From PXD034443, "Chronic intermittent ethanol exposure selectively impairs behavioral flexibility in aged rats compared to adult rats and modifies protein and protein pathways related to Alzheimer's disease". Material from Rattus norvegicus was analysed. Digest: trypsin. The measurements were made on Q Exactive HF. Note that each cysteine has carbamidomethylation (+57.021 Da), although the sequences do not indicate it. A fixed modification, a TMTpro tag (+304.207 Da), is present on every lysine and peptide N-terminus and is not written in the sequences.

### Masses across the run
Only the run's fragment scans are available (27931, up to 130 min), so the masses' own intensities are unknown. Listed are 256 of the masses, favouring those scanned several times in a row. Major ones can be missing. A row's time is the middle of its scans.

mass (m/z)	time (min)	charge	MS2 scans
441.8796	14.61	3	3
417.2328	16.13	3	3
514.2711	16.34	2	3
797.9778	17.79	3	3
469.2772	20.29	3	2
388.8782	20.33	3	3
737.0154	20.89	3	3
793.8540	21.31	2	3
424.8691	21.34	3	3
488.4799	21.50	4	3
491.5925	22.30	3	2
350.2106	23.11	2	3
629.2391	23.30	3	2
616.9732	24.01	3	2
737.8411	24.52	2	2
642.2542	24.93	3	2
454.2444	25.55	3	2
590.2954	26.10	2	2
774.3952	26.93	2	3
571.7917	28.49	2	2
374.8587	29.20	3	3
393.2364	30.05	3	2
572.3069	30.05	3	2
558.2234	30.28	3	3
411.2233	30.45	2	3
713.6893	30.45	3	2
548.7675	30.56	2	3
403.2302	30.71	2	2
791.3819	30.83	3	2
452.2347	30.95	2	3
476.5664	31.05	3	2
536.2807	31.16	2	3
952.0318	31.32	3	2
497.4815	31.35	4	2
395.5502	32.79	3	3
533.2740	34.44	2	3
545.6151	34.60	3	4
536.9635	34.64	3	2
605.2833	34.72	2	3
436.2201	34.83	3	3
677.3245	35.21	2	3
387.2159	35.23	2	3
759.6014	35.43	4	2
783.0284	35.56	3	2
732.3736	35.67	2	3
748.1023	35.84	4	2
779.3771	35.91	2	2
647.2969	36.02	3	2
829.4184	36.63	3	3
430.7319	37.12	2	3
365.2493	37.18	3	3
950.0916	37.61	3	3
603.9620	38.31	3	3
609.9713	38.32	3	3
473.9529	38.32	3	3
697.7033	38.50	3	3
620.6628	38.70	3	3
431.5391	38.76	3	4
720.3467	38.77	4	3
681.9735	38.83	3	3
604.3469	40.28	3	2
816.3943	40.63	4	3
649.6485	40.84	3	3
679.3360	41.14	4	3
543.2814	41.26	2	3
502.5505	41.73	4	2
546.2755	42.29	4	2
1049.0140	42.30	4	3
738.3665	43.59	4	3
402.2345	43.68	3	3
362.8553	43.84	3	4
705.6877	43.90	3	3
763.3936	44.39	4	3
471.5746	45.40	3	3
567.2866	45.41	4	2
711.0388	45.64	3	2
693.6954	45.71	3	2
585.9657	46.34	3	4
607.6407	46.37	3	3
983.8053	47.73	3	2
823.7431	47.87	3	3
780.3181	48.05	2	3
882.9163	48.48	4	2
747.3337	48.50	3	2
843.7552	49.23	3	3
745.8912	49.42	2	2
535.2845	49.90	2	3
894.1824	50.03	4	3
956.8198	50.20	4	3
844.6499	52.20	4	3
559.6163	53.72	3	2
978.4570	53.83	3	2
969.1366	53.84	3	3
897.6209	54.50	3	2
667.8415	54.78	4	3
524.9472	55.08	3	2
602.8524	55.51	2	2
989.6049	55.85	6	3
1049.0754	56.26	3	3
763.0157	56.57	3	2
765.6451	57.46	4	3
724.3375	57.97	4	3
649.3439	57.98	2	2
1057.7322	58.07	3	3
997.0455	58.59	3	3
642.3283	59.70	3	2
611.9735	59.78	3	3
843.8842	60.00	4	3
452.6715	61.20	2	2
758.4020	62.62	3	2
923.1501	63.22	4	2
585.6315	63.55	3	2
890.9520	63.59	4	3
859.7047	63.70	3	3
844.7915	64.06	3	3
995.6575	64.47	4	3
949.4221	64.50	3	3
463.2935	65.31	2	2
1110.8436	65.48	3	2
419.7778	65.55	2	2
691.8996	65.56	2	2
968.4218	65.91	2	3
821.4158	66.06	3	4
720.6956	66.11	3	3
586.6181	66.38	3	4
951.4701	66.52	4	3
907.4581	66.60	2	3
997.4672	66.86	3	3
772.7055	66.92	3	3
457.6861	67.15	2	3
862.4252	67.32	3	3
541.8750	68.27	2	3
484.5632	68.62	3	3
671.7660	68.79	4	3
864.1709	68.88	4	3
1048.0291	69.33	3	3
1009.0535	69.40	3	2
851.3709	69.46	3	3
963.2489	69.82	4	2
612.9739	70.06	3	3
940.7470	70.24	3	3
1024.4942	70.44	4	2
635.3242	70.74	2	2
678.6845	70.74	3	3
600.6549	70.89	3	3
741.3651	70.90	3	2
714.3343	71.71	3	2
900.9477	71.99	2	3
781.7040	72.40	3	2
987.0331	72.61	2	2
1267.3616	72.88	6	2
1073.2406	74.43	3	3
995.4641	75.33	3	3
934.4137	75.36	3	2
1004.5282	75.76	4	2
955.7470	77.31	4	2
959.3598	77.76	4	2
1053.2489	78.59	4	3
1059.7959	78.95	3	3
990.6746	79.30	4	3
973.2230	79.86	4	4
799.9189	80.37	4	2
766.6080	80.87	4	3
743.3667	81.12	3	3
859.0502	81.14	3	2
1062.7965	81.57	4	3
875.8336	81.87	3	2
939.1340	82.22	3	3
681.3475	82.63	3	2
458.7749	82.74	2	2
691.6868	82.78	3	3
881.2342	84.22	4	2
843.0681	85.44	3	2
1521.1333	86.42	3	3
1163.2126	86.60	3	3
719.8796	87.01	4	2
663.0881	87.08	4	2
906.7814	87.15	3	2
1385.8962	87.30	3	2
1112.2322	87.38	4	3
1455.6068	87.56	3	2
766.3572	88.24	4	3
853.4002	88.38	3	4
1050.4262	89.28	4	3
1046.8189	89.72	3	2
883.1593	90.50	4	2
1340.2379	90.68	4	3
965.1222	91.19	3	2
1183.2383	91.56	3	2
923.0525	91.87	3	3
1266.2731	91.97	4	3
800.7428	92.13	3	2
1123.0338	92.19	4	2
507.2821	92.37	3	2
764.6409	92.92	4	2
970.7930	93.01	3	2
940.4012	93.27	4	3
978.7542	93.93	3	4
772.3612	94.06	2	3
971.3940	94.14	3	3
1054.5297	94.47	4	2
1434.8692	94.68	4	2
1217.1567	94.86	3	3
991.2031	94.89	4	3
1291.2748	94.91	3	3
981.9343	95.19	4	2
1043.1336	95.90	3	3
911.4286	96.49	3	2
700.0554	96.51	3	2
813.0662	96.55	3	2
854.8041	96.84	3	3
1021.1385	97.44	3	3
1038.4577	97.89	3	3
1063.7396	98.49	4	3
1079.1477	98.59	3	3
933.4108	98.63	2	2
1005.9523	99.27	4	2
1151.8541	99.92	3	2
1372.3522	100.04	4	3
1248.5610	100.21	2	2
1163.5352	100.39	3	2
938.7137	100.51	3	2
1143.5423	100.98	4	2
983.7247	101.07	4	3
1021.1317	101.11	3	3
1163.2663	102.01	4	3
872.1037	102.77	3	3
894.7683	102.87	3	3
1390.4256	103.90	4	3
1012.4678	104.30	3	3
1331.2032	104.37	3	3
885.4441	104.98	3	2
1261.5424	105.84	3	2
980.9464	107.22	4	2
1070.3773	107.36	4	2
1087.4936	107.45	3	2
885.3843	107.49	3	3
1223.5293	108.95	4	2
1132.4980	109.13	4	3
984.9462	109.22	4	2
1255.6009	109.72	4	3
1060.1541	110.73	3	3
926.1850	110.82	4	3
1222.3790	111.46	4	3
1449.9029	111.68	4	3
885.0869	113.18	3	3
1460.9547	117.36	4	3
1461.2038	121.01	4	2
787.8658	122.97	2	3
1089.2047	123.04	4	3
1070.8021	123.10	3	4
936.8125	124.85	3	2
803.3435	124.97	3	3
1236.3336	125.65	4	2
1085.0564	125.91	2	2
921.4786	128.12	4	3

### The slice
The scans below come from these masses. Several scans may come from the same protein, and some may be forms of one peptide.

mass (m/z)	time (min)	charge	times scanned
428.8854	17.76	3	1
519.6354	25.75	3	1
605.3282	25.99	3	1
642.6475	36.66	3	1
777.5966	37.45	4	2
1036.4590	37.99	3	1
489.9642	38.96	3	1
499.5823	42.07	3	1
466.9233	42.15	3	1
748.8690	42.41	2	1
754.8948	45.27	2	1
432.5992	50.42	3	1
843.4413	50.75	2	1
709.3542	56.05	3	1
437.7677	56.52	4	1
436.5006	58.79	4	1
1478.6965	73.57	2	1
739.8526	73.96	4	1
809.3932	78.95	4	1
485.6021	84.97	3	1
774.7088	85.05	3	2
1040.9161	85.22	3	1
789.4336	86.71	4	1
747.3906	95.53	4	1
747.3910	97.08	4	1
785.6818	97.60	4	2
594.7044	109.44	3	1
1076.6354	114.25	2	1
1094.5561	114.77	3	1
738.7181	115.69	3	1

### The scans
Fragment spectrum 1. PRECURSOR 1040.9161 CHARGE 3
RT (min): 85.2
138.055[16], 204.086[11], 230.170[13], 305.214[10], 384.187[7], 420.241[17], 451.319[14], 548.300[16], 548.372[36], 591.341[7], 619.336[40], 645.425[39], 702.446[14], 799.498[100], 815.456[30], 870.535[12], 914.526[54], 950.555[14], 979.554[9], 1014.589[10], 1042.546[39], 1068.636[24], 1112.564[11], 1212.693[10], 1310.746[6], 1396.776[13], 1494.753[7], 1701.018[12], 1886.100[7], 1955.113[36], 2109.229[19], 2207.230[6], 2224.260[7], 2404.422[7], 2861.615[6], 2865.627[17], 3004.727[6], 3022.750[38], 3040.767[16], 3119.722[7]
Peptide matches:
#1 DQAPVVPGSLKGQS(+79.97)PTAPGPPK (confidence 98%)
Ions assigned: 305.214 [cleaved tag], 420.241 [b1], 451.319 [y1], 548.300 [b2], 548.372 [y2], 591.341 [a3], 619.336 [b3], 645.425 [y3], 702.446 [y4], 799.498 [y5], 815.456 [b5], 870.535 [y6], 914.526 [b6], 1068.636 [y8], 1701.018 [b11], 1886.100 [b13], 1955.113 [b14-H3PO4], 2109.229 [y16-H3PO4], 2224.260 [b17-H3PO4], 2404.422 [y19-H3PO4]

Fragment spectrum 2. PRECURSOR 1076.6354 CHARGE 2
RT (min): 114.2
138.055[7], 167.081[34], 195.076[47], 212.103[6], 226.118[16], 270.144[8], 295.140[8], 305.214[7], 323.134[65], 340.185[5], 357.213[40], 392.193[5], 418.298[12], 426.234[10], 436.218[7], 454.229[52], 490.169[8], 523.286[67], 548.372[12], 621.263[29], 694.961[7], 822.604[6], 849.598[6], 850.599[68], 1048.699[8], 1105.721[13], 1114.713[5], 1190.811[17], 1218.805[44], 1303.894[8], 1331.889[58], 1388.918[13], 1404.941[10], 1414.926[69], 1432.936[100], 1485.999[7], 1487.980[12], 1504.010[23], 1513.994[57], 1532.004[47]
Peptide matches:
#1 IKPTGLLTVPS(+79.97)PQI (confidence 99%)
Ions assigned: 226.118 [PQ internal], 305.214 [cleaved tag], 340.185 [y3-NH3], 357.213 [y3], 418.298 [b1], 426.234 [y4-H3PO4], 490.169 [PS(+79.97)PQ internal], 523.286 [y5-H3PO4], 621.263 [y5], 822.604 [a2], 850.599 [b2], 1048.699 [b4], 1105.721 [b5], 1190.811 [a6], 1218.805 [b6], 1303.894 [a7], 1331.889 [b7], 1404.941 [a8], 1414.926 [b8-H2O], 1432.936 [b8], 1504.010 [a9], 1513.994 [b9-H2O], 1532.004 [b9]

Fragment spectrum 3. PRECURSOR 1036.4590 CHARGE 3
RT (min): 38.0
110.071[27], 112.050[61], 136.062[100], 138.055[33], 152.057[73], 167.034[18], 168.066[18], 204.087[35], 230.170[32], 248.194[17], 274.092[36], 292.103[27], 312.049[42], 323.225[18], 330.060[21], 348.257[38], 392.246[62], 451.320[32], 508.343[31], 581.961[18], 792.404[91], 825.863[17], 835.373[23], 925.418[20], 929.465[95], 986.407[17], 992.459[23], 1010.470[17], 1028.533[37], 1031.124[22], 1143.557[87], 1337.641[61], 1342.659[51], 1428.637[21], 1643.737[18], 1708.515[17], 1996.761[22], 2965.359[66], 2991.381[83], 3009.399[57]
Peptide matches:
#1 SPTSDHVN(+0.98)GHCT(+79.97)SPTSQSCSSGK (confidence 85%)
Ions assigned: 110.071 [imm H], 392.246 [b1], 451.320 [y1], 508.343 [y2], 792.404 [b5], 929.465 [b6], 1028.533 [b7], 1143.557 [b8], 1337.641 [b10], 1342.659 [y10]

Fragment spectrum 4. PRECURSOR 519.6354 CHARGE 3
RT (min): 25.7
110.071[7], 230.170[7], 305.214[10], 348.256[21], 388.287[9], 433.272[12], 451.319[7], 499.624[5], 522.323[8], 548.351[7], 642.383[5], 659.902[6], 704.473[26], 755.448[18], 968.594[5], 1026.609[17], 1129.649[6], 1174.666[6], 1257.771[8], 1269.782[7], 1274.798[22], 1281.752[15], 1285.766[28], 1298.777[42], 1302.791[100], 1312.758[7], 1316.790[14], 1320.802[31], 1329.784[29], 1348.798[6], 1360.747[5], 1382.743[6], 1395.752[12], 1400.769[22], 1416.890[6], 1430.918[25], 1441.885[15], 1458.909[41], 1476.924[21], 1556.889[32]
Peptide matches:
#1 QPRS(+79.97)PRK (confidence 90%)
Ions assigned: 305.214 [cleaved tag], 433.272 [b1], 451.319 [y1], 704.473 [y3], 755.448 [b4-H3PO4], 1556.889 [parent]

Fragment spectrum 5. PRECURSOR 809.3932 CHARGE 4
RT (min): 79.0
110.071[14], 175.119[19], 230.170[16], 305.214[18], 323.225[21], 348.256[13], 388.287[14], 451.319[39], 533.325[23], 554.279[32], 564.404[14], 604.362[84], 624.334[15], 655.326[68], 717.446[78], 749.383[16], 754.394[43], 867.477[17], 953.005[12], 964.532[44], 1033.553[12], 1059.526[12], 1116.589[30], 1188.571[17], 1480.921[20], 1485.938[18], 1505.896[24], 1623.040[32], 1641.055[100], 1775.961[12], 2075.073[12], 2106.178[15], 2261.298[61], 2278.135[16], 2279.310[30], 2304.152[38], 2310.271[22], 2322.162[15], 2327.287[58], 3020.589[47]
Peptide matches:
#1 VEAIPNSKSEEET(+79.97)S(+79.97)PLVTHQNR with an M+1 precursor (confidence 30%)
#2 VEAIPNS(+79.97)KSEEETS(+79.97)PLVTHQNR with an M+1 precursor (confidence 25%)
#3 VEAIPNSKS(+79.97)EEETS(+79.97)PLVTHQNR with an M+1 precursor (confidence 25%)
#4 VEAIPN(+0.98)S(+79.97)KS(+79.97)EEETSPLVTHQNR (confidence 5%)
Ions assigned for the first candidate: 110.071 [imm H], 175.119 [y1], 305.214 [cleaved tag], 533.325 [b2], 554.279 [y4], 604.362 [b3], 655.326 [y5], 717.446 [b4], 754.394 [y6], 867.477 [y7], 953.005 [b12-NH3^2+], 964.532 [y8], 1033.553 [y9-H3PO4], 1775.961 [b11-NH3]

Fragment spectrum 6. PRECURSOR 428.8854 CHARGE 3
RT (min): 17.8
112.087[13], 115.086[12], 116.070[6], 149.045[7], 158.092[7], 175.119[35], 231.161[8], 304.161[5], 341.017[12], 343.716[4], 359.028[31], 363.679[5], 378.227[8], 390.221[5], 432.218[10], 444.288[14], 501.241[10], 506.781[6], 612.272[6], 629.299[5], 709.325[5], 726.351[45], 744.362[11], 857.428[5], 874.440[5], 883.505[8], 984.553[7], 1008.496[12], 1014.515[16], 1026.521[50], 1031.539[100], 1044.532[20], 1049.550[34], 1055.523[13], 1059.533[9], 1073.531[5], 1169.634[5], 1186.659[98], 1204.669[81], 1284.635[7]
Peptide matches:
#1 RPQS(+79.97)QER (confidence 99%)
Ions assigned: 112.087 [imm R-NH3], 158.092 [y1-NH3], 175.119 [y1], 231.161 [b1^2+], 304.161 [y2], 343.716 [b3^2+], 363.679 [y6-H3PO4^2+], 378.227 [b4-H3PO4^2+], 432.218 [y3], 501.241 [y4-H3PO4], 506.781 [b6-H3PO4^2+], 629.299 [y5-H3PO4], 726.351 [y6-H3PO4], 883.505 [b5-H3PO4], 1284.635 [parent]

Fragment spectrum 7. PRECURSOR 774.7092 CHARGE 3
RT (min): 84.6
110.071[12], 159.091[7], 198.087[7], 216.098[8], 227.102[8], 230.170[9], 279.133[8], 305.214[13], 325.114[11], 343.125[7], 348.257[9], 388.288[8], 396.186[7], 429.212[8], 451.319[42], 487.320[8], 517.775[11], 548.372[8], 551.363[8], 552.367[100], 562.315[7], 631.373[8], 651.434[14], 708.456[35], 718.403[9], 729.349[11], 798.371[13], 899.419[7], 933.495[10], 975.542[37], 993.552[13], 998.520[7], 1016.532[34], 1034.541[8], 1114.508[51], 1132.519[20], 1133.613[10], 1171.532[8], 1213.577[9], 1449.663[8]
Peptide matches:
#1 S(+79.97)LSGSTNTVS(+79.97)SEGVTK (confidence 35%)
#2 S(+79.97)LSGSTNTVSS(+79.97)EGVTK (confidence 30%)
#3 SLS(+79.97)GSTNTVSS(+79.97)EGVTK (confidence 20%)
#4 SLS(+79.97)GSTNTVS(+79.97)SEGVTK (confidence 15%)
Same sequence; the site is what is uncertain.
Ions assigned for the first candidate: 198.087 [TN-H2O internal], 216.098 [TN internal], 305.214 [cleaved tag], 451.319 [y1], 487.320 [b2-H3PO4], 552.367 [y2], 631.373 [b4-H3PO4], 651.434 [y3], 708.456 [y4], 718.403 [b5-H3PO4], 729.349 [b4], 798.371 [b5-H2O], 899.419 [b6-H2O], 933.495 [b7-H3PO4], 993.552 [y7-H3PO4], 1034.541 [b8-H3PO4], 1114.508 [b8-H2O], 1132.519 [b8], 1133.613 [b9-H3PO4], 1213.577 [b9-H2O]

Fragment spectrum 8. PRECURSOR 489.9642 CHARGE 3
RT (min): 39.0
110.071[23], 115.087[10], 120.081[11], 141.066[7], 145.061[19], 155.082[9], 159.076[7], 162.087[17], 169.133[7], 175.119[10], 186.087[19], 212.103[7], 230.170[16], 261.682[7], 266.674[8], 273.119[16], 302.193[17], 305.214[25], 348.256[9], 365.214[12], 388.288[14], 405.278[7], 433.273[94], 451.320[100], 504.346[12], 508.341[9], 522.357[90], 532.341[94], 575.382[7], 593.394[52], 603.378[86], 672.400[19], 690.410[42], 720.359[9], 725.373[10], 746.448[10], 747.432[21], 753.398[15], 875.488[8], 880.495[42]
Peptide matches:
#1 QVASGQAAK (confidence 99%)
Ions assigned: 141.066 [AS-H2O internal], 145.061 [SG internal], 159.076 [AS internal], 186.087 [GQ internal], 261.682 [y2^2+], 273.119 [SGQ internal], 305.214 [cleaved tag], 405.278 [a1], 433.273 [b1], 451.320 [y1], 504.346 [a2], 522.357 [y2], 532.341 [b2], 575.382 [a3], 593.394 [y3], 603.378 [b3], 672.400 [b4-H2O], 690.410 [b4], 747.432 [b5], 875.488 [b6]

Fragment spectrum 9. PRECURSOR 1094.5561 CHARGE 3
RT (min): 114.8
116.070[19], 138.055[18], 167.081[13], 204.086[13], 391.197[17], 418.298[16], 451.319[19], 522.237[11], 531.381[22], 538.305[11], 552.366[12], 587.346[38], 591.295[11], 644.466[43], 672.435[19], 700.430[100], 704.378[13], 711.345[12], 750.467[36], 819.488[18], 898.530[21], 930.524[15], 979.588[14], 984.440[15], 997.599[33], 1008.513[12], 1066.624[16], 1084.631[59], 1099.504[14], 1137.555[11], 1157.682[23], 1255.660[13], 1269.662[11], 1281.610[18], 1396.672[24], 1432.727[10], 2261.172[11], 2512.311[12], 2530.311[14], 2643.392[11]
Peptide matches:
#1 GPQLPTVSPS(+79.97)PPVMIPTVPHAEYIEGSP (confidence 90%)
Ions assigned: 116.070 [y1], 538.305 [PPVMI internal], 587.346 [b3], 672.435 [a4], 700.430 [b4], 711.345 [PHAEYI internal], 898.530 [b6], 979.588 [b7-H2O], 984.440 [y9-H2O], 997.599 [b7], 1066.624 [b8-H2O], 1084.631 [b8], 1099.504 [y10], 1281.610 [y12-H2O], 1396.672 [y13]

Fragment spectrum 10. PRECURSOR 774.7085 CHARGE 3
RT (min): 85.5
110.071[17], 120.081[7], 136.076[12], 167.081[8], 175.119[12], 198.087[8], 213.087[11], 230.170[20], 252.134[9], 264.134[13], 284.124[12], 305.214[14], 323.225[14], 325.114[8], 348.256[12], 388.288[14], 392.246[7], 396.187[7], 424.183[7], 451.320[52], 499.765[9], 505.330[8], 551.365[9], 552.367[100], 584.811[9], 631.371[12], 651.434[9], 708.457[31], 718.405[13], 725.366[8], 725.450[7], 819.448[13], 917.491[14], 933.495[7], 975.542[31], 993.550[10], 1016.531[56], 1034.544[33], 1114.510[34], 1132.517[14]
Peptide matches:
#1 SLS(+79.97)GSTNTVS(+79.97)SEGVTK (confidence 35%)
#2 SLSGS(+79.97)TNTVS(+79.97)SEGVTK (confidence 20%)
#3 SLS(+79.97)GSTNTVSS(+79.97)EGVTK (confidence 20%)
#4 SLSGS(+79.97)TNTVSS(+79.97)EGVTK (confidence 10%)
Same sequence; the site is what is uncertain.
Ions assigned for the first candidate: 305.214 [cleaved tag], 392.246 [b1], 451.320 [y1], 505.330 [b2], 552.367 [y2], 631.371 [b4-H3PO4], 651.434 [y3], 708.457 [y4], 718.405 [b5-H3PO4], 819.448 [b6-H3PO4], 933.495 [b7-H3PO4], 993.550 [y7-H3PO4], 1034.544 [b8-H3PO4], 1114.510 [b8-H2O], 1132.517 [b8]

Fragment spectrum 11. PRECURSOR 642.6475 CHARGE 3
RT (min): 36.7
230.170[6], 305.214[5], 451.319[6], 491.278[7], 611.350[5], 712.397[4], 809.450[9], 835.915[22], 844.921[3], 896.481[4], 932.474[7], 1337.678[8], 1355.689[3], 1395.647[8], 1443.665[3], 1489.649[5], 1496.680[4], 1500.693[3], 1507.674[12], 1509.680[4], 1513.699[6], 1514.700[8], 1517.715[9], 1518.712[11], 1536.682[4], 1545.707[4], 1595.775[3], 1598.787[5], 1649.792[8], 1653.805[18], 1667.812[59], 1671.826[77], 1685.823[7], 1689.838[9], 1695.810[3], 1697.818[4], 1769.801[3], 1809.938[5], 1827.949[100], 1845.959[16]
Peptide matches:
#1 ADS(+79.97)RSESPTCK (confidence 40%)
#2 ADSRS(+79.97)ESPTCK (confidence 40%)
#3 ADSRSES(+79.97)PTCK (confidence 10%)
Same sequence; the site is what is uncertain.
Ions assigned for the first candidate: 305.214 [cleaved tag], 451.319 [y1], 491.278 [b2], 611.350 [y2], 712.397 [y3], 809.450 [y4], 896.481 [y5], 932.474 [b6-H3PO4], 1337.678 [y9-H3PO4]

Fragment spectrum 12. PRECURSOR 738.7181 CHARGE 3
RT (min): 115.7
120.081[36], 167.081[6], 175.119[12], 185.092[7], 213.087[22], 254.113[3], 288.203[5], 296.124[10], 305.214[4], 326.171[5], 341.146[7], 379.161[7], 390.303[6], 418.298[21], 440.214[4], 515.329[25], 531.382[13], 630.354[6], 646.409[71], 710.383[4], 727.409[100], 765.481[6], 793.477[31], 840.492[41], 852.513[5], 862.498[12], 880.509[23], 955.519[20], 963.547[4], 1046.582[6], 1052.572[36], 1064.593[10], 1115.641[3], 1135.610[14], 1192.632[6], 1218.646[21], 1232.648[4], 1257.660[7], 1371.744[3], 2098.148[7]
Peptide matches:
#1 ILDFSTT(+79.97)PDLPDQVLR (confidence 95%)
Ions assigned: 120.081 [imm F], 175.119 [y1], 185.092 [PD-CO internal], 213.087 [PD internal], 288.203 [y2], 305.214 [cleaved tag], 326.171 [PDL internal], 341.146 [PDQ internal], 390.303 [a1], 418.298 [b1], 440.214 [PDQV internal], 515.329 [y4], 531.382 [b2], 630.354 [y5], 646.409 [b3], 710.383 [y6-NH3], 727.409 [y6], 765.481 [a4], 793.477 [b4], 840.492 [y7], 852.513 [a5], 862.498 [b5-H2O], 880.509 [b5], 955.519 [y8], 963.547 [b6-H2O], 1052.572 [y9], 1064.593 [b7-H3PO4], 1135.610 [y10-H3PO4]

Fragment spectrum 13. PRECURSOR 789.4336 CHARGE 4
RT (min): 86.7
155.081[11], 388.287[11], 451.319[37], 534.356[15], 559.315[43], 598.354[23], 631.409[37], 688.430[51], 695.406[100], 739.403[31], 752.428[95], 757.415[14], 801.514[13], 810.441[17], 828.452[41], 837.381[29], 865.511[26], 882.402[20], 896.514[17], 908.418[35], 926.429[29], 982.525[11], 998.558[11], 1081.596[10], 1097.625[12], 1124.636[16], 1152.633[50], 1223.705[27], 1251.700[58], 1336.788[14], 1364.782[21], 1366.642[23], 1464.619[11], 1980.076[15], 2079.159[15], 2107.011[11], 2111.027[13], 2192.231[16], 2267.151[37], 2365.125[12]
Peptide matches:
#1 GQS(+79.97)PTAPGPPKDQGAVLLGPM(+15.99)K (confidence 99%)
Ions assigned: 155.081 [PG internal], 451.319 [y1], 534.356 [y2-CH4SO], 559.315 [b3-H3PO4], 598.354 [y2], 631.409 [y3-CH4SO], 688.430 [y4-CH4SO], 695.406 [y3], 752.428 [y4], 757.415 [b5-H3PO4], 801.514 [y5-CH4SO], 828.452 [b6-H3PO4], 837.381 [b5-H2O], 865.511 [y5], 896.514 [PGPPKD internal], 908.418 [b6-H2O], 926.429 [b6], 982.525 [b8-H3PO4], 1980.076 [b15-H3PO4], 2079.159 [b16-H3PO4], 2192.231 [b17-H3PO4]

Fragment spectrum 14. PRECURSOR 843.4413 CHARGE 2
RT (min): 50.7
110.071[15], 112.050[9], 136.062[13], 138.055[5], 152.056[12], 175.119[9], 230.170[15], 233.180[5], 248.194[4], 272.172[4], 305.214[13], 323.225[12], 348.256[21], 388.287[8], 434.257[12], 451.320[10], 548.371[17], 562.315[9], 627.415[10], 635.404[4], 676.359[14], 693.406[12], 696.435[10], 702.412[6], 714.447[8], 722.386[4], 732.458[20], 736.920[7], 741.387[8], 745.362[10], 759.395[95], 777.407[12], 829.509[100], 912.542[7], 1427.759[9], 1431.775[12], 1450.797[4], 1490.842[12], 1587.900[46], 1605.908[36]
Peptide matches:
#1 EQNT(+79.97)PPKSP (confidence 98%)
Ions assigned: 305.214 [cleaved tag], 434.257 [b1], 562.315 [b2], 627.415 [PPK internal], 635.404 [y3], 676.359 [b3], 693.406 [b7-H3PO4^2+], 714.447 [y4-H2O], 732.458 [y4], 736.920 [b8-H3PO4^2+], 759.395 [b4-H3PO4], 829.509 [y5], 912.542 [y6-H3PO4]

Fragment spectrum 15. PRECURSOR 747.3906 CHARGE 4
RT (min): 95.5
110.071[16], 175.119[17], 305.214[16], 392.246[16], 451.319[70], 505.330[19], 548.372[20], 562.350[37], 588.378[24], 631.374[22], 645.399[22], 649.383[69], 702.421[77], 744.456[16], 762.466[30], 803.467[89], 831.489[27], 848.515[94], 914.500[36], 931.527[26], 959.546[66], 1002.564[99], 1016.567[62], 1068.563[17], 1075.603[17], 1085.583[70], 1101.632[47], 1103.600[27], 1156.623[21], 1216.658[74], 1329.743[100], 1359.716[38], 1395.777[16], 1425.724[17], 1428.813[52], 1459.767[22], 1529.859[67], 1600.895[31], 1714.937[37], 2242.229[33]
Peptide matches:
#1 SLGSLS(+79.97)QGSANATVLDVAQTGGHK (confidence 95%)
#2 SLGSLSQGS(+79.97)ANATVLDVAQTGGHK (confidence 5%)
Same sequence; the site is what is uncertain.
Ions assigned for the first candidate: 110.071 [imm H], 305.214 [cleaved tag], 392.246 [b1], 451.319 [y1], 505.330 [b2], 562.350 [b3], 588.378 [y2], 631.374 [b4-H2O], 645.399 [y3], 649.383 [b4], 702.421 [y4], 744.456 [b5-H2O], 762.466 [b5], 803.467 [y5], 831.489 [b6-H3PO4], 914.500 [y6-NH3], 931.527 [y6], 959.546 [b7-H3PO4], 1002.564 [y7], 1016.567 [b8-H3PO4], 1101.632 [y8], 1103.600 [b9-H3PO4], 1216.658 [y9], 1329.743 [y10], 1359.716 [b12-H3PO4], 1428.813 [y11], 1529.859 [y12], 1600.895 [y13], 1714.937 [y14]

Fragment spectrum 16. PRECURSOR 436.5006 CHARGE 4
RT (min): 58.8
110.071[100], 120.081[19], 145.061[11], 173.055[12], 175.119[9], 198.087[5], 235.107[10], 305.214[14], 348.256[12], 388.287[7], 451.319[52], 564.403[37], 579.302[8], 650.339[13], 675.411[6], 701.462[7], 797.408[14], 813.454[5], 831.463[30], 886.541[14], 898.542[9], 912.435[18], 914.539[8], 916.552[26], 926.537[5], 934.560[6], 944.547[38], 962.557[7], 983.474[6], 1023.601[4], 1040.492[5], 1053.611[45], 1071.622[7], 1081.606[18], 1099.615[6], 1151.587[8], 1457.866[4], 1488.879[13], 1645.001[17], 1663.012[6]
Peptide matches:
#1 VRDSS(+79.97)LHLK (confidence 55%)
#2 VRDS(+79.97)SLHLK (confidence 45%)
Same sequence; the site is what is uncertain.
Ions assigned for the first candidate: 110.071 [imm H], 305.214 [cleaved tag], 451.319 [y1], 564.403 [y2], 675.411 [b3], 701.462 [y3], 831.463 [b5-H3PO4], 944.547 [b6-H3PO4], 1081.606 [b7-H3PO4]

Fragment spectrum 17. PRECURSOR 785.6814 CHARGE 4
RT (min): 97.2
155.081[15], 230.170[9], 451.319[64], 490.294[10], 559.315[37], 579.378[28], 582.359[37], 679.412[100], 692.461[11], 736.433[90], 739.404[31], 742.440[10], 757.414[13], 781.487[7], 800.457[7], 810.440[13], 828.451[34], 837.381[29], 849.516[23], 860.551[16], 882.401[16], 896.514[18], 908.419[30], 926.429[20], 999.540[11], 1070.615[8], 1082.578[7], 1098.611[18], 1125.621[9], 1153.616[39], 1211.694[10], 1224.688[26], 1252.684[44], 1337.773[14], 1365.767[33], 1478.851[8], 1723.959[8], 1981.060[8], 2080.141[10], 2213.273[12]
Peptide matches:
#1 GQS(+79.97)PTAPGPPKDQ(+0.98)GAVLLGPMK (confidence 85%)
#2 GQS(+79.97)PTAPGPPKDQGAVLLGPMK with an M+1 precursor (confidence 5%)
Deamidation and a 13C precursor both add about 1 Da.
Ions assigned for the first candidate: 155.081 [PG internal], 451.319 [y1], 490.294 [b2], 559.315 [b3-H3PO4], 582.359 [y2], 679.412 [y3], 736.433 [y4], 742.440 [PPKD internal], 757.414 [b5-H3PO4], 781.487 [PGPPK internal], 828.451 [b6-H3PO4], 837.381 [b5-H2O], 849.516 [y5], 896.514 [PGPPKD internal], 908.419 [b6-H2O], 926.429 [b6], 1723.959 [b12-H3PO4], 1981.060 [b15-H3PO4], 2080.141 [b16-H3PO4]

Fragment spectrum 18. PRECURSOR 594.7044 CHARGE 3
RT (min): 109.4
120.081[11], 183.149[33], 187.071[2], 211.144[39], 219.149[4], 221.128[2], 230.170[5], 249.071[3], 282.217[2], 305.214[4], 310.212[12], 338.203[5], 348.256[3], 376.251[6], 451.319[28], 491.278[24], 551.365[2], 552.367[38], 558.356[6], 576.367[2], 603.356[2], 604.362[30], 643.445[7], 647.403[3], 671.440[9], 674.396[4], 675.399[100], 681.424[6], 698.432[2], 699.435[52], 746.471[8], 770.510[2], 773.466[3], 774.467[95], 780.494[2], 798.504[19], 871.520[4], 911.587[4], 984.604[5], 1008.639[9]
Peptide matches:
#1 ADIAVPLVFTK (confidence 99%)
Ions assigned: 120.081 [imm F], 183.149 [PL-CO internal], 211.144 [PL internal], 305.214 [cleaved tag], 310.212 [VPL internal], 348.256 [a1], 376.251 [b1], 451.319 [y1], 491.278 [b2], 552.367 [y2], 576.367 [a3], 604.362 [b3], 647.403 [a4], 675.399 [b4], 681.424 [y3-H2O], 699.435 [y3], 746.471 [a5], 774.467 [b5], 780.494 [y4-H2O], 798.504 [y4], 871.520 [b6], 911.587 [y5], 984.604 [b7], 1008.639 [y6]

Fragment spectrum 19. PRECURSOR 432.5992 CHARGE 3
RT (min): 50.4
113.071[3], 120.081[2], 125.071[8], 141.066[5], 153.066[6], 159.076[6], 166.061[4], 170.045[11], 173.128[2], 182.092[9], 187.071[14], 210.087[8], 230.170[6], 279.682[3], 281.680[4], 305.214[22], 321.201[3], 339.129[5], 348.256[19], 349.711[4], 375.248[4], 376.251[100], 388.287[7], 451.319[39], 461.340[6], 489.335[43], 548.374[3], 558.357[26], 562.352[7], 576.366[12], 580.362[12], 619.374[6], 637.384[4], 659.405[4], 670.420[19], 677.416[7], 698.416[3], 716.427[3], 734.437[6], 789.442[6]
Peptide matches:
#1 ALST(-18.01)GEK (confidence 45%)
#2 ALS(-18.01)TGEK (confidence 25%)
#3 ALSTGE(-18.01)K (confidence 15%)
Same sequence; the site is what is uncertain.
Ions assigned for the first candidate: 113.071 [T(-18.01)G-CO internal], 141.066 [T(-18.01)G internal], 159.076 [GE-CO internal], 187.071 [GE internal], 281.680 [y2-H2O^2+], 305.214 [cleaved tag], 348.256 [a1], 376.251 [b1], 451.319 [y1], 461.340 [a2], 489.335 [b2], 548.374 [a3], 558.357 [b3-H2O], 562.352 [y2-H2O], 576.366 [b3], 580.362 [y2], 619.374 [y3-H2O], 637.384 [y3], 659.405 [b4], 698.416 [b5-H2O], 716.427 [b5], 789.442 [y5-H2O]

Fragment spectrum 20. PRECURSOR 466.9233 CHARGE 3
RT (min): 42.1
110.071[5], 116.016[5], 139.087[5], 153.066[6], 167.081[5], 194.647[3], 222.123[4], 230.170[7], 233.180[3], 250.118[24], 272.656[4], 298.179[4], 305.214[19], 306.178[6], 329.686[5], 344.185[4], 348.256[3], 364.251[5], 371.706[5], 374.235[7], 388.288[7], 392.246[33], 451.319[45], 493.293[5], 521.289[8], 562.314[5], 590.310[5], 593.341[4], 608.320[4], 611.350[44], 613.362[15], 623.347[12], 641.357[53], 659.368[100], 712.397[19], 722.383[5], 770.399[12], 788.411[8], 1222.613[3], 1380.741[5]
Peptide matches:
#1 SES(-18.01)PTCK (confidence 60%)
Ions assigned: 305.214 [cleaved tag], 306.178 [y2^2+], 364.251 [a1], 392.246 [b1], 451.319 [y1], 493.293 [a2], 521.289 [b2], 562.314 [a3], 590.310 [b3], 593.341 [y2-H2O], 611.350 [y2], 712.397 [y3], 770.399 [b5-H2O], 788.411 [b5]

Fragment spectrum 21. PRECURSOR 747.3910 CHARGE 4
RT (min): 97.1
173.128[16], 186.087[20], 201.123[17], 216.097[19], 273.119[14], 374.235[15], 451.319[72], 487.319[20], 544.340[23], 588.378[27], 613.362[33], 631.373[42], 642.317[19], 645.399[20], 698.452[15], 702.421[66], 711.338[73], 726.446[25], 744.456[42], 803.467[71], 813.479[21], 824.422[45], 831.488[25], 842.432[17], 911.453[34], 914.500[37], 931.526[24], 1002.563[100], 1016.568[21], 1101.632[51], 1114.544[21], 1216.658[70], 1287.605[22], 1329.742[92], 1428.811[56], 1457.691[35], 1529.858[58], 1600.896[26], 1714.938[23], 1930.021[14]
The same precursor as scan 15, but 2 min later. A modification may sit on another residue here, which would move the fragments between the two sites. Recurring here: that scan's y7, y8, y9, y10, y11, y12, y13 and y14.
Peptide matches:
#1 S(+79.97)LGSLSQGSANATVLDVAQTGGHK (confidence 99%)
Ions assigned: 173.128 [SL-CO internal], 186.087 [QG internal], 201.123 [SL internal], 216.097 [SQ internal], 273.119 [SQG internal], 451.319 [y1], 487.319 [b2-H3PO4], 544.340 [b3-H3PO4], 588.378 [y2], 631.373 [b4-H3PO4], 642.317 [b3], 645.399 [y3], 702.421 [y4], 711.338 [b4-H2O], 744.456 [b5-H3PO4], 803.467 [y5], 824.422 [b5-H2O], 831.488 [b6-H3PO4], 842.432 [b5], 911.453 [b6-H2O], 914.500 [y6-NH3], 931.526 [y6], 1002.563 [y7], 1016.568 [b8-H3PO4], 1101.632 [y8], 1114.544 [b8], 1216.658 [y9], 1329.742 [y10], 1428.811 [y11], 1457.691 [b12], 1529.858 [y12], 1600.896 [y13], 1714.938 [y14], 1930.021 [y17]

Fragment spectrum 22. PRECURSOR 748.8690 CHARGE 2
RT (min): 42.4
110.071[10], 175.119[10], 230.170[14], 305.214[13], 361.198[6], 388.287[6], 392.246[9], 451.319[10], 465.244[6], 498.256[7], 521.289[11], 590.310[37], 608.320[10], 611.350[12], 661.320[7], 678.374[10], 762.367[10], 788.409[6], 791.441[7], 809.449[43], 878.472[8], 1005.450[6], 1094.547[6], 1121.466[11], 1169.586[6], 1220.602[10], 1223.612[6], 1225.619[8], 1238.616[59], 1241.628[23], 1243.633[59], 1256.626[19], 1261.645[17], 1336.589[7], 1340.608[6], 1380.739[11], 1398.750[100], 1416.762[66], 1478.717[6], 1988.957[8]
Peptide matches:
#1 SES(+79.97)PTCK (confidence 98%)
Ions assigned: 305.214 [cleaved tag], 392.246 [b1], 451.319 [y1], 521.289 [b2], 590.310 [b3-H3PO4], 611.350 [y2], 788.409 [b5-H3PO4], 791.441 [y4-H2O], 809.449 [y4], 878.472 [y5-H3PO4]

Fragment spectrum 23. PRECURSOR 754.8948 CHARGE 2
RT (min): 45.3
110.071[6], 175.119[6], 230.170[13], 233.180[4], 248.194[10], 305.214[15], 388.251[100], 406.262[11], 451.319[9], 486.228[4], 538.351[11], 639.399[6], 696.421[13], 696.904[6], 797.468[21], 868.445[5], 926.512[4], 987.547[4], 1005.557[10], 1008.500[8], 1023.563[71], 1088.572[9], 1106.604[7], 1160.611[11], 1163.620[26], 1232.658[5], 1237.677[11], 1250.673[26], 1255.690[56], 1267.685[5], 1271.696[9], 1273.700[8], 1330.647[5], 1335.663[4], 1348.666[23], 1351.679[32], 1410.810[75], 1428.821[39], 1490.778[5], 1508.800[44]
Peptide matches:
#1 T(+79.97)PETGTSK (confidence 99%)
Ions assigned: 305.214 [cleaved tag], 451.319 [y1], 486.228 [b1], 538.351 [y2], 639.399 [y3], 696.421 [y4], 797.468 [y5], 926.512 [y6], 1005.557 [y7-H2O], 1023.563 [y7]

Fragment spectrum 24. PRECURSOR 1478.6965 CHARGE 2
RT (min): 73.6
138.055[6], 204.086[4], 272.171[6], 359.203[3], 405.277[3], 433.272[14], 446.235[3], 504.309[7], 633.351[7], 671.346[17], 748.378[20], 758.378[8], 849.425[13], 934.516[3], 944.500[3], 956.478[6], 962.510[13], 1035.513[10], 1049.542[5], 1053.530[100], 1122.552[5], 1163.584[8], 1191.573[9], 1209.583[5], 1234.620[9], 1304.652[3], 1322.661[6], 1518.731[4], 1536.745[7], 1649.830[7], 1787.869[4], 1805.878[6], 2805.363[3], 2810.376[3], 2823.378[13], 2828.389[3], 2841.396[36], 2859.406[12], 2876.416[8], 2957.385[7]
Peptide matches:
#1 QAEDTISNASSQLSS(+79.97)PPTSPQSSPR (confidence 99%)
Ions assigned: 272.171 [y2], 359.203 [y3], 405.277 [a1], 433.272 [b1], 446.235 [y4], 504.309 [b2], 633.351 [b3], 671.346 [y6], 748.378 [b4], 758.378 [y7], 849.425 [b5], 934.516 [a6], 944.500 [b6-H2O], 956.478 [y9], 962.510 [b6], 1035.513 [y10-H2O], 1049.542 [b7], 1053.530 [y10], 1122.552 [y11-H3PO4], 1163.584 [b8], 1209.583 [y12-H3PO4], 1234.620 [b9], 1322.661 [y13-H3PO4], 1518.731 [b12-H2O], 1536.745 [b12], 1649.830 [b13], 1805.878 [b15-H3PO4]

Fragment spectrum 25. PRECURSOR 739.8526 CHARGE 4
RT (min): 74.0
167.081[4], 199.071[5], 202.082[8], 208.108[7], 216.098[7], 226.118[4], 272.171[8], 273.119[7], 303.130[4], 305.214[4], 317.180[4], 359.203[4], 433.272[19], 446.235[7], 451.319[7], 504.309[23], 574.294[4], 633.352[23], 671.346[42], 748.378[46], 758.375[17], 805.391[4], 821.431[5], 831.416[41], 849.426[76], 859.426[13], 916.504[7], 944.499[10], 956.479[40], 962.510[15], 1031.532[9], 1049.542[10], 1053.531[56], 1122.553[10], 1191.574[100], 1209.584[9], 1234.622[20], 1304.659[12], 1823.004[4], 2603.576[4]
Same neutral mass as scan 24, in a different charge state and at about the same time. The peaks in common include scan 24's b9, y2, y3, y4, y6, y7, y9 and y10.
Peptide matches:
#1 QAEDTISNASSQLSS(+79.97)PPTSPQSSPR (confidence 90%)
#2 QAEDTISNASSQLS(+79.97)SPPTSPQSSPR (confidence 5%)
Same sequence; the site is what is uncertain.
Ions assigned for the first candidate: 202.082 [SN internal], 216.098 [SQ internal], 226.118 [PQ internal], 272.171 [y2], 273.119 [SNA internal], 303.130 [SSQ internal], 305.214 [cleaved tag], 359.203 [y3], 433.272 [b1], 446.235 [y4], 504.309 [b2], 574.294 [y5], 633.352 [b3], 671.346 [y6], 748.378 [b4], 758.375 [y7], 821.431 [a5], 831.416 [b5-H2O], 849.426 [b5], 859.426 [y8], 944.499 [b6-H2O], 956.479 [y9], 962.510 [b6], 1031.532 [b7-H2O], 1049.542 [b7], 1053.531 [y10], 1122.553 [y11-H3PO4], 1209.584 [y12-H3PO4], 1234.622 [b9]

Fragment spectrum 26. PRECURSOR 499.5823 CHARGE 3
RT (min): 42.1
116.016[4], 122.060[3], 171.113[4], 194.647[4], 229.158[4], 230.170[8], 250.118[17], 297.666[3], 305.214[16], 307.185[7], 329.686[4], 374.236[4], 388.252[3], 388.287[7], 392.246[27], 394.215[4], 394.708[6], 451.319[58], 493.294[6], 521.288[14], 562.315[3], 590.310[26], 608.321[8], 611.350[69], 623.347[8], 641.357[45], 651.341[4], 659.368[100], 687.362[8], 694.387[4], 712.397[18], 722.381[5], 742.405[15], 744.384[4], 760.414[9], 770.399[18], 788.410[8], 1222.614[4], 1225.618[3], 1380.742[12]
Same neutral mass as scan 22, in a different charge state and at about the same time. The peaks in common include that scan's b1, b2, y1 and y2.
Peptide matches:
#1 SES(+79.97)PTCK (confidence 95%)
Ions assigned: 297.666 [y2-NH3^2+], 305.214 [cleaved tag], 392.246 [b1], 451.319 [y1], 493.294 [a2], 521.288 [b2], 590.310 [b3-H3PO4], 611.350 [y2], 687.362 [b4-H3PO4], 694.387 [y3-H2O], 712.397 [y3], 788.410 [b5-H3PO4]

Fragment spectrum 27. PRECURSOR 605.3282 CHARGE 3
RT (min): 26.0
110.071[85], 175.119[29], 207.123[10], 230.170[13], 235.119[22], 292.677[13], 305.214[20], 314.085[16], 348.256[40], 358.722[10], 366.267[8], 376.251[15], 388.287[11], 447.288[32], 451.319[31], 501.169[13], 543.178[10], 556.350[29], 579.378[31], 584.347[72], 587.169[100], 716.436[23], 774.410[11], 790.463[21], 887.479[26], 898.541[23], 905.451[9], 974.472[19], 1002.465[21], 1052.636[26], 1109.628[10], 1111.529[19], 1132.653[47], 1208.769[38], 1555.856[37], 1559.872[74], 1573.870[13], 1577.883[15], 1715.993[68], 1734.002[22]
Peptide matches:
#1 AAHPHS(+79.97)LHQK (confidence 99%)
Ions assigned: 110.071 [imm H], 207.123 [HP-CO internal], 235.119 [HP internal], 292.677 [b3^2+], 305.214 [cleaved tag], 348.256 [a1], 358.722 [y3^2+], 376.251 [b1], 447.288 [b2], 451.319 [y1], 556.350 [a3], 579.378 [y2], 584.347 [b3], 716.436 [y3], 887.479 [b6-H3PO4], 898.541 [y5-H3PO4], 1132.653 [y7-H3PO4]

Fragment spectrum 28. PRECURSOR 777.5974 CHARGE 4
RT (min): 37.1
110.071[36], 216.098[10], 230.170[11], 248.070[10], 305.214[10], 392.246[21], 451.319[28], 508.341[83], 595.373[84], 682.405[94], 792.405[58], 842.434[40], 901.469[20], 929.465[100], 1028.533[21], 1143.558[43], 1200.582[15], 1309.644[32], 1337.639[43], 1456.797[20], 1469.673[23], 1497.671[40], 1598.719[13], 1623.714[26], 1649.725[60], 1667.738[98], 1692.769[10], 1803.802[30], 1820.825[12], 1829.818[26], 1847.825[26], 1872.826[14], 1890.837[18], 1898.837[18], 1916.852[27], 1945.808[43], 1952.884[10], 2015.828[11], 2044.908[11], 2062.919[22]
Same neutral mass as scan 3, in a different charge state. The peaks in common include that scan's b1, b5, b6, b7, b8, b10, y1 and y2.
Peptide matches:
#1 SPTSDHVN(+0.98)GHCT(+79.97)SPTSQSCSSGK (confidence 90%)
Ions assigned: 110.071 [imm H], 216.098 [SQ internal], 248.070 [SC internal], 305.214 [cleaved tag], 392.246 [b1], 451.319 [y1], 508.341 [y2], 595.373 [y3], 682.405 [y4], 792.405 [b5], 842.434 [y5], 901.469 [a6], 929.465 [b6], 1028.533 [b7], 1143.558 [b8], 1200.582 [b9], 1309.644 [a10], 1337.639 [b10], 1469.673 [a11], 1497.671 [b11], 1667.738 [b13-H3PO4], 1945.808 [b15-H2O], 1952.884 [b16-H3PO4]

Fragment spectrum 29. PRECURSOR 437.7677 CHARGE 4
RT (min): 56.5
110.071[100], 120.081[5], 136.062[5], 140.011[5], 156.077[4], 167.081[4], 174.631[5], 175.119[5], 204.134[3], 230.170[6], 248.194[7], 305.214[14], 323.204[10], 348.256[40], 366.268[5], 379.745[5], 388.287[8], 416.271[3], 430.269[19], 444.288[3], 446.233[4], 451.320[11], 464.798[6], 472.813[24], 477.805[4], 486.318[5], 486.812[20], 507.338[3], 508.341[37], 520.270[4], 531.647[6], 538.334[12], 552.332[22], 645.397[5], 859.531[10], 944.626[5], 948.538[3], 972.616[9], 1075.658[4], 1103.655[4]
Peptide matches:
#1 RPSLTIMHGK (confidence 99%)
Ions assigned: 110.071 [imm H], 305.214 [cleaved tag], 323.204 [b3^2+], 379.745 [b4^2+], 430.269 [b5^2+], 451.320 [y1], 477.805 [b6-H2O^2+], 486.812 [b6^2+], 508.341 [y2], 552.332 [b7^2+], 645.397 [b3], 859.531 [b5], 944.626 [a6], 972.616 [b6], 1075.658 [a7], 1103.655 [b7]

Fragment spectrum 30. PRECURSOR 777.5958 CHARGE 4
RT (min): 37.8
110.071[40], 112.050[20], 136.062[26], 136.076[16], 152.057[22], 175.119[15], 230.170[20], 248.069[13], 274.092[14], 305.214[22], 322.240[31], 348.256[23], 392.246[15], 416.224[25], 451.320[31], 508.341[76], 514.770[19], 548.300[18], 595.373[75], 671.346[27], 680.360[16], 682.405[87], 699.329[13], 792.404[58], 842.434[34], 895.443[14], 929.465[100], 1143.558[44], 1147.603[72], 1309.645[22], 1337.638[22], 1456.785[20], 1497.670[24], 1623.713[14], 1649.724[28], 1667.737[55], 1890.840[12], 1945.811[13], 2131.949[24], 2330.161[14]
Same neutral mass as scan 3, in a different charge state and at about the same time. The peaks in common include that scan's b1, b5, b6, b8, b10, y1 and y2.
Peptide matches:
#1 SPTSDHVN(+0.98)GHCT(+79.97)SPTSQSCSSGK (confidence 90%)
Ions assigned: 110.071 [imm H], 248.069 [SC internal], 305.214 [cleaved tag], 392.246 [b1], 451.320 [y1], 508.341 [y2], 514.770 [b7^2+], 595.373 [y3], 682.405 [y4], 792.404 [b5], 842.434 [y5], 929.465 [b6], 1143.558 [b8], 1309.645 [a10], 1337.638 [b10], 1497.670 [b11], 1667.737 [b13-H3PO4], 1945.811 [b15-H2O]

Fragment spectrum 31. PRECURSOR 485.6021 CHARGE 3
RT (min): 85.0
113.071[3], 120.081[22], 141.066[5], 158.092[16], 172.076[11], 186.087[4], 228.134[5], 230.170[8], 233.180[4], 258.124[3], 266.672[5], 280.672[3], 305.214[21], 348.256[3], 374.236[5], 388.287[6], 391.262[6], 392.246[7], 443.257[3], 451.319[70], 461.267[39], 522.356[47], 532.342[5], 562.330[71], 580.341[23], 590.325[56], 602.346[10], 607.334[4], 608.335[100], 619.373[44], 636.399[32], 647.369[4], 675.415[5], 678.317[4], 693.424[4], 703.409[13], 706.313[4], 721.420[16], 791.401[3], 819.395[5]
Peptide matches:
#1 SS(+79.97)FLNAK (confidence 95%)
Ions assigned: 120.081 [imm F], 158.092 [NA-CO internal], 186.087 [NA internal], 228.134 [LN internal], 305.214 [cleaved tag], 392.246 [b1], 451.319 [y1], 461.267 [b2-H3PO4], 522.356 [y2], 608.335 [b3-H3PO4], 619.373 [y3-NH3], 636.399 [y3], 678.317 [a3], 706.313 [b3], 721.420 [b4-H3PO4], 791.401 [a4], 819.395 [b4]

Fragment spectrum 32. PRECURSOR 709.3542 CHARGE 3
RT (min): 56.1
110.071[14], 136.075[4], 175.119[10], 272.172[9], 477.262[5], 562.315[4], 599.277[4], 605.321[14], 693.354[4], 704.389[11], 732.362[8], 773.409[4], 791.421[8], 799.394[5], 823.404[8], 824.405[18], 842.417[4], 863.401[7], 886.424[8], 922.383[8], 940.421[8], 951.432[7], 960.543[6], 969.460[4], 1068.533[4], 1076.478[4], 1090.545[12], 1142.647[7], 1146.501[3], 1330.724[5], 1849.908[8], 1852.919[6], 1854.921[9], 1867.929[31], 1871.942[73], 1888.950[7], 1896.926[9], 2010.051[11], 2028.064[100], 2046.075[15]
Peptide matches:
#1 QIREEVT(+79.97)STVSSSYR (confidence 85%)
Ions assigned: 136.075 [imm Y], 175.119 [y1], 599.277 [y5], 799.394 [y7], 842.417 [b12-H2O^2+], 886.424 [y8], 960.543 [b5], 969.460 [y9-H3PO4], 1068.533 [y10-H3PO4], 1142.647 [b7-H3PO4], 1330.724 [b9-H3PO4]

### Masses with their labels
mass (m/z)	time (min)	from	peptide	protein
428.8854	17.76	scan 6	RPQS(+79.97)QER	Map6
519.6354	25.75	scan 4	QPRS(+79.97)PRK	Stxbp5l
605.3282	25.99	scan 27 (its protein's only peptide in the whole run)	AAHPHS(+79.97)LHQK	Gopc (rests on one peptide)
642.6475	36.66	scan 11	ADS(+79.97)RSESPTCK (site uncertain)	Fxyd7
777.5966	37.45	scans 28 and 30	SPTSDHVN(+0.98)GHCT(+79.97)SPTSQSCSSGK	Stxbp5l
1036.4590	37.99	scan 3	SPTSDHVN(+0.98)GHCT(+79.97)SPTSQSCSSGK	Stxbp5l
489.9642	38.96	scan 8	QVASGQAAK	Map6
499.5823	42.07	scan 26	SES(+79.97)PTCK	Fxyd7
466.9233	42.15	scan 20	SES(-18.01)PTCK (uncertain)	Fxyd7, if the peptide is right
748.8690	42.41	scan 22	SES(+79.97)PTCK	Fxyd7
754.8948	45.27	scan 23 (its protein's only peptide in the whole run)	T(+79.97)PETGTSK	Slc1a4 (rests on one peptide)
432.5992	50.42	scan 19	ALST(-18.01)GEK (site uncertain)	Ppia
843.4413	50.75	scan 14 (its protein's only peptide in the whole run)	EQNT(+79.97)PPKSP	Larp4b (rests on one peptide)
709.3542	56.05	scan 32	QIREEVT(+79.97)STVSSSYR	Map6
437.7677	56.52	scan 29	RPSLTIMHGK	Stxbp5l
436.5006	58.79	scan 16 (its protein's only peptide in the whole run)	VRDSS(+79.97)LHLK (site uncertain)	Itpr2 (rests on one peptide)
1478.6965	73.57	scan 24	QAEDTISNASSQLSS(+79.97)PPTSPQSSPR	Rapgef2
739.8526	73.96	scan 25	QAEDTISNASSQLSS(+79.97)PPTSPQSSPR (site uncertain)	Rapgef2
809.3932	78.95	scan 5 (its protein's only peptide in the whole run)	VEAIPNSKSEEET(+79.97)S(+79.97)PLVTHQNR with an M+1 precursor (modification uncertain)	Slc1a4 (rests on one peptide)
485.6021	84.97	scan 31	SS(+79.97)FLNAK	Rapgef2
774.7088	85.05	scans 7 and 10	SLS(+79.97)GSTNTVS(+79.97)SEGVTK (site uncertain)	Stxbp5l
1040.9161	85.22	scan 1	DQAPVVPGSLKGQS(+79.97)PTAPGPPK	Map6
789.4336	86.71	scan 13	GQS(+79.97)PTAPGPPKDQGAVLLGPM(+15.99)K	Map6
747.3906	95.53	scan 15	SLGSLS(+79.97)QGSANATVLDVAQTGGHK (site uncertain)	Rapgef2
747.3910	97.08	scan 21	S(+79.97)LGSLSQGSANATVLDVAQTGGHK	Rapgef2
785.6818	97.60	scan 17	GQS(+79.97)PTAPGPPKDQ(+0.98)GAVLLGPMK	Map6
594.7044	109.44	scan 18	ADIAVPLVFTK	Map6
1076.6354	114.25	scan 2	IKPTGLLTVPS(+79.97)PQI	Tbck
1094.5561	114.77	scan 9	GPQLPTVSPS(+79.97)PPVMIPTVPHAEYIEGSP	Map6
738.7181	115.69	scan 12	ILDFSTT(+79.97)PDLPDQVLR	Rapgef2

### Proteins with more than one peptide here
- Scans 1, 6, 8, 9, 13, 17, 18 and 32: 7 peptides of Microtubule-associated protein 6 (Map6, Q63560). These scans cover residues 22-32, 195-201, 463-477, 576-584, 668-700 and 925-952 of its 952 residues.
- Scans 3, 4, 7, 10, 28, 29 and 30: 4 peptides of Syntaxin binding protein 5L (Stxbp5l, A0ABK0LEH5). These scans cover residues 336-345, 588-603, 690-696 and 721-743 of its 1161 residues.
- Scans 5 and 23: 2 peptides of Amino acid transporter (Slc1a4, A6JQ21). These scans cover residues 21-28 and 491-512 of its 529 residues.
- Scans 11, 22 and 26: 2 peptides of FXYD domain-containing ion transport regulator 7 (Fxyd7, P59649). These scans cover residues 54-64 of its 80 residues. Scan 20 may belong here too.
- Scans 12, 15, 21, 24, 25 and 31: 4 peptides of Rap guanine nucleotide exchange factor 2 (Rapgef2, F1M386). These scans cover residues 596-611, 930-953, 959-965 and 1101-1125 of its 1496 residues.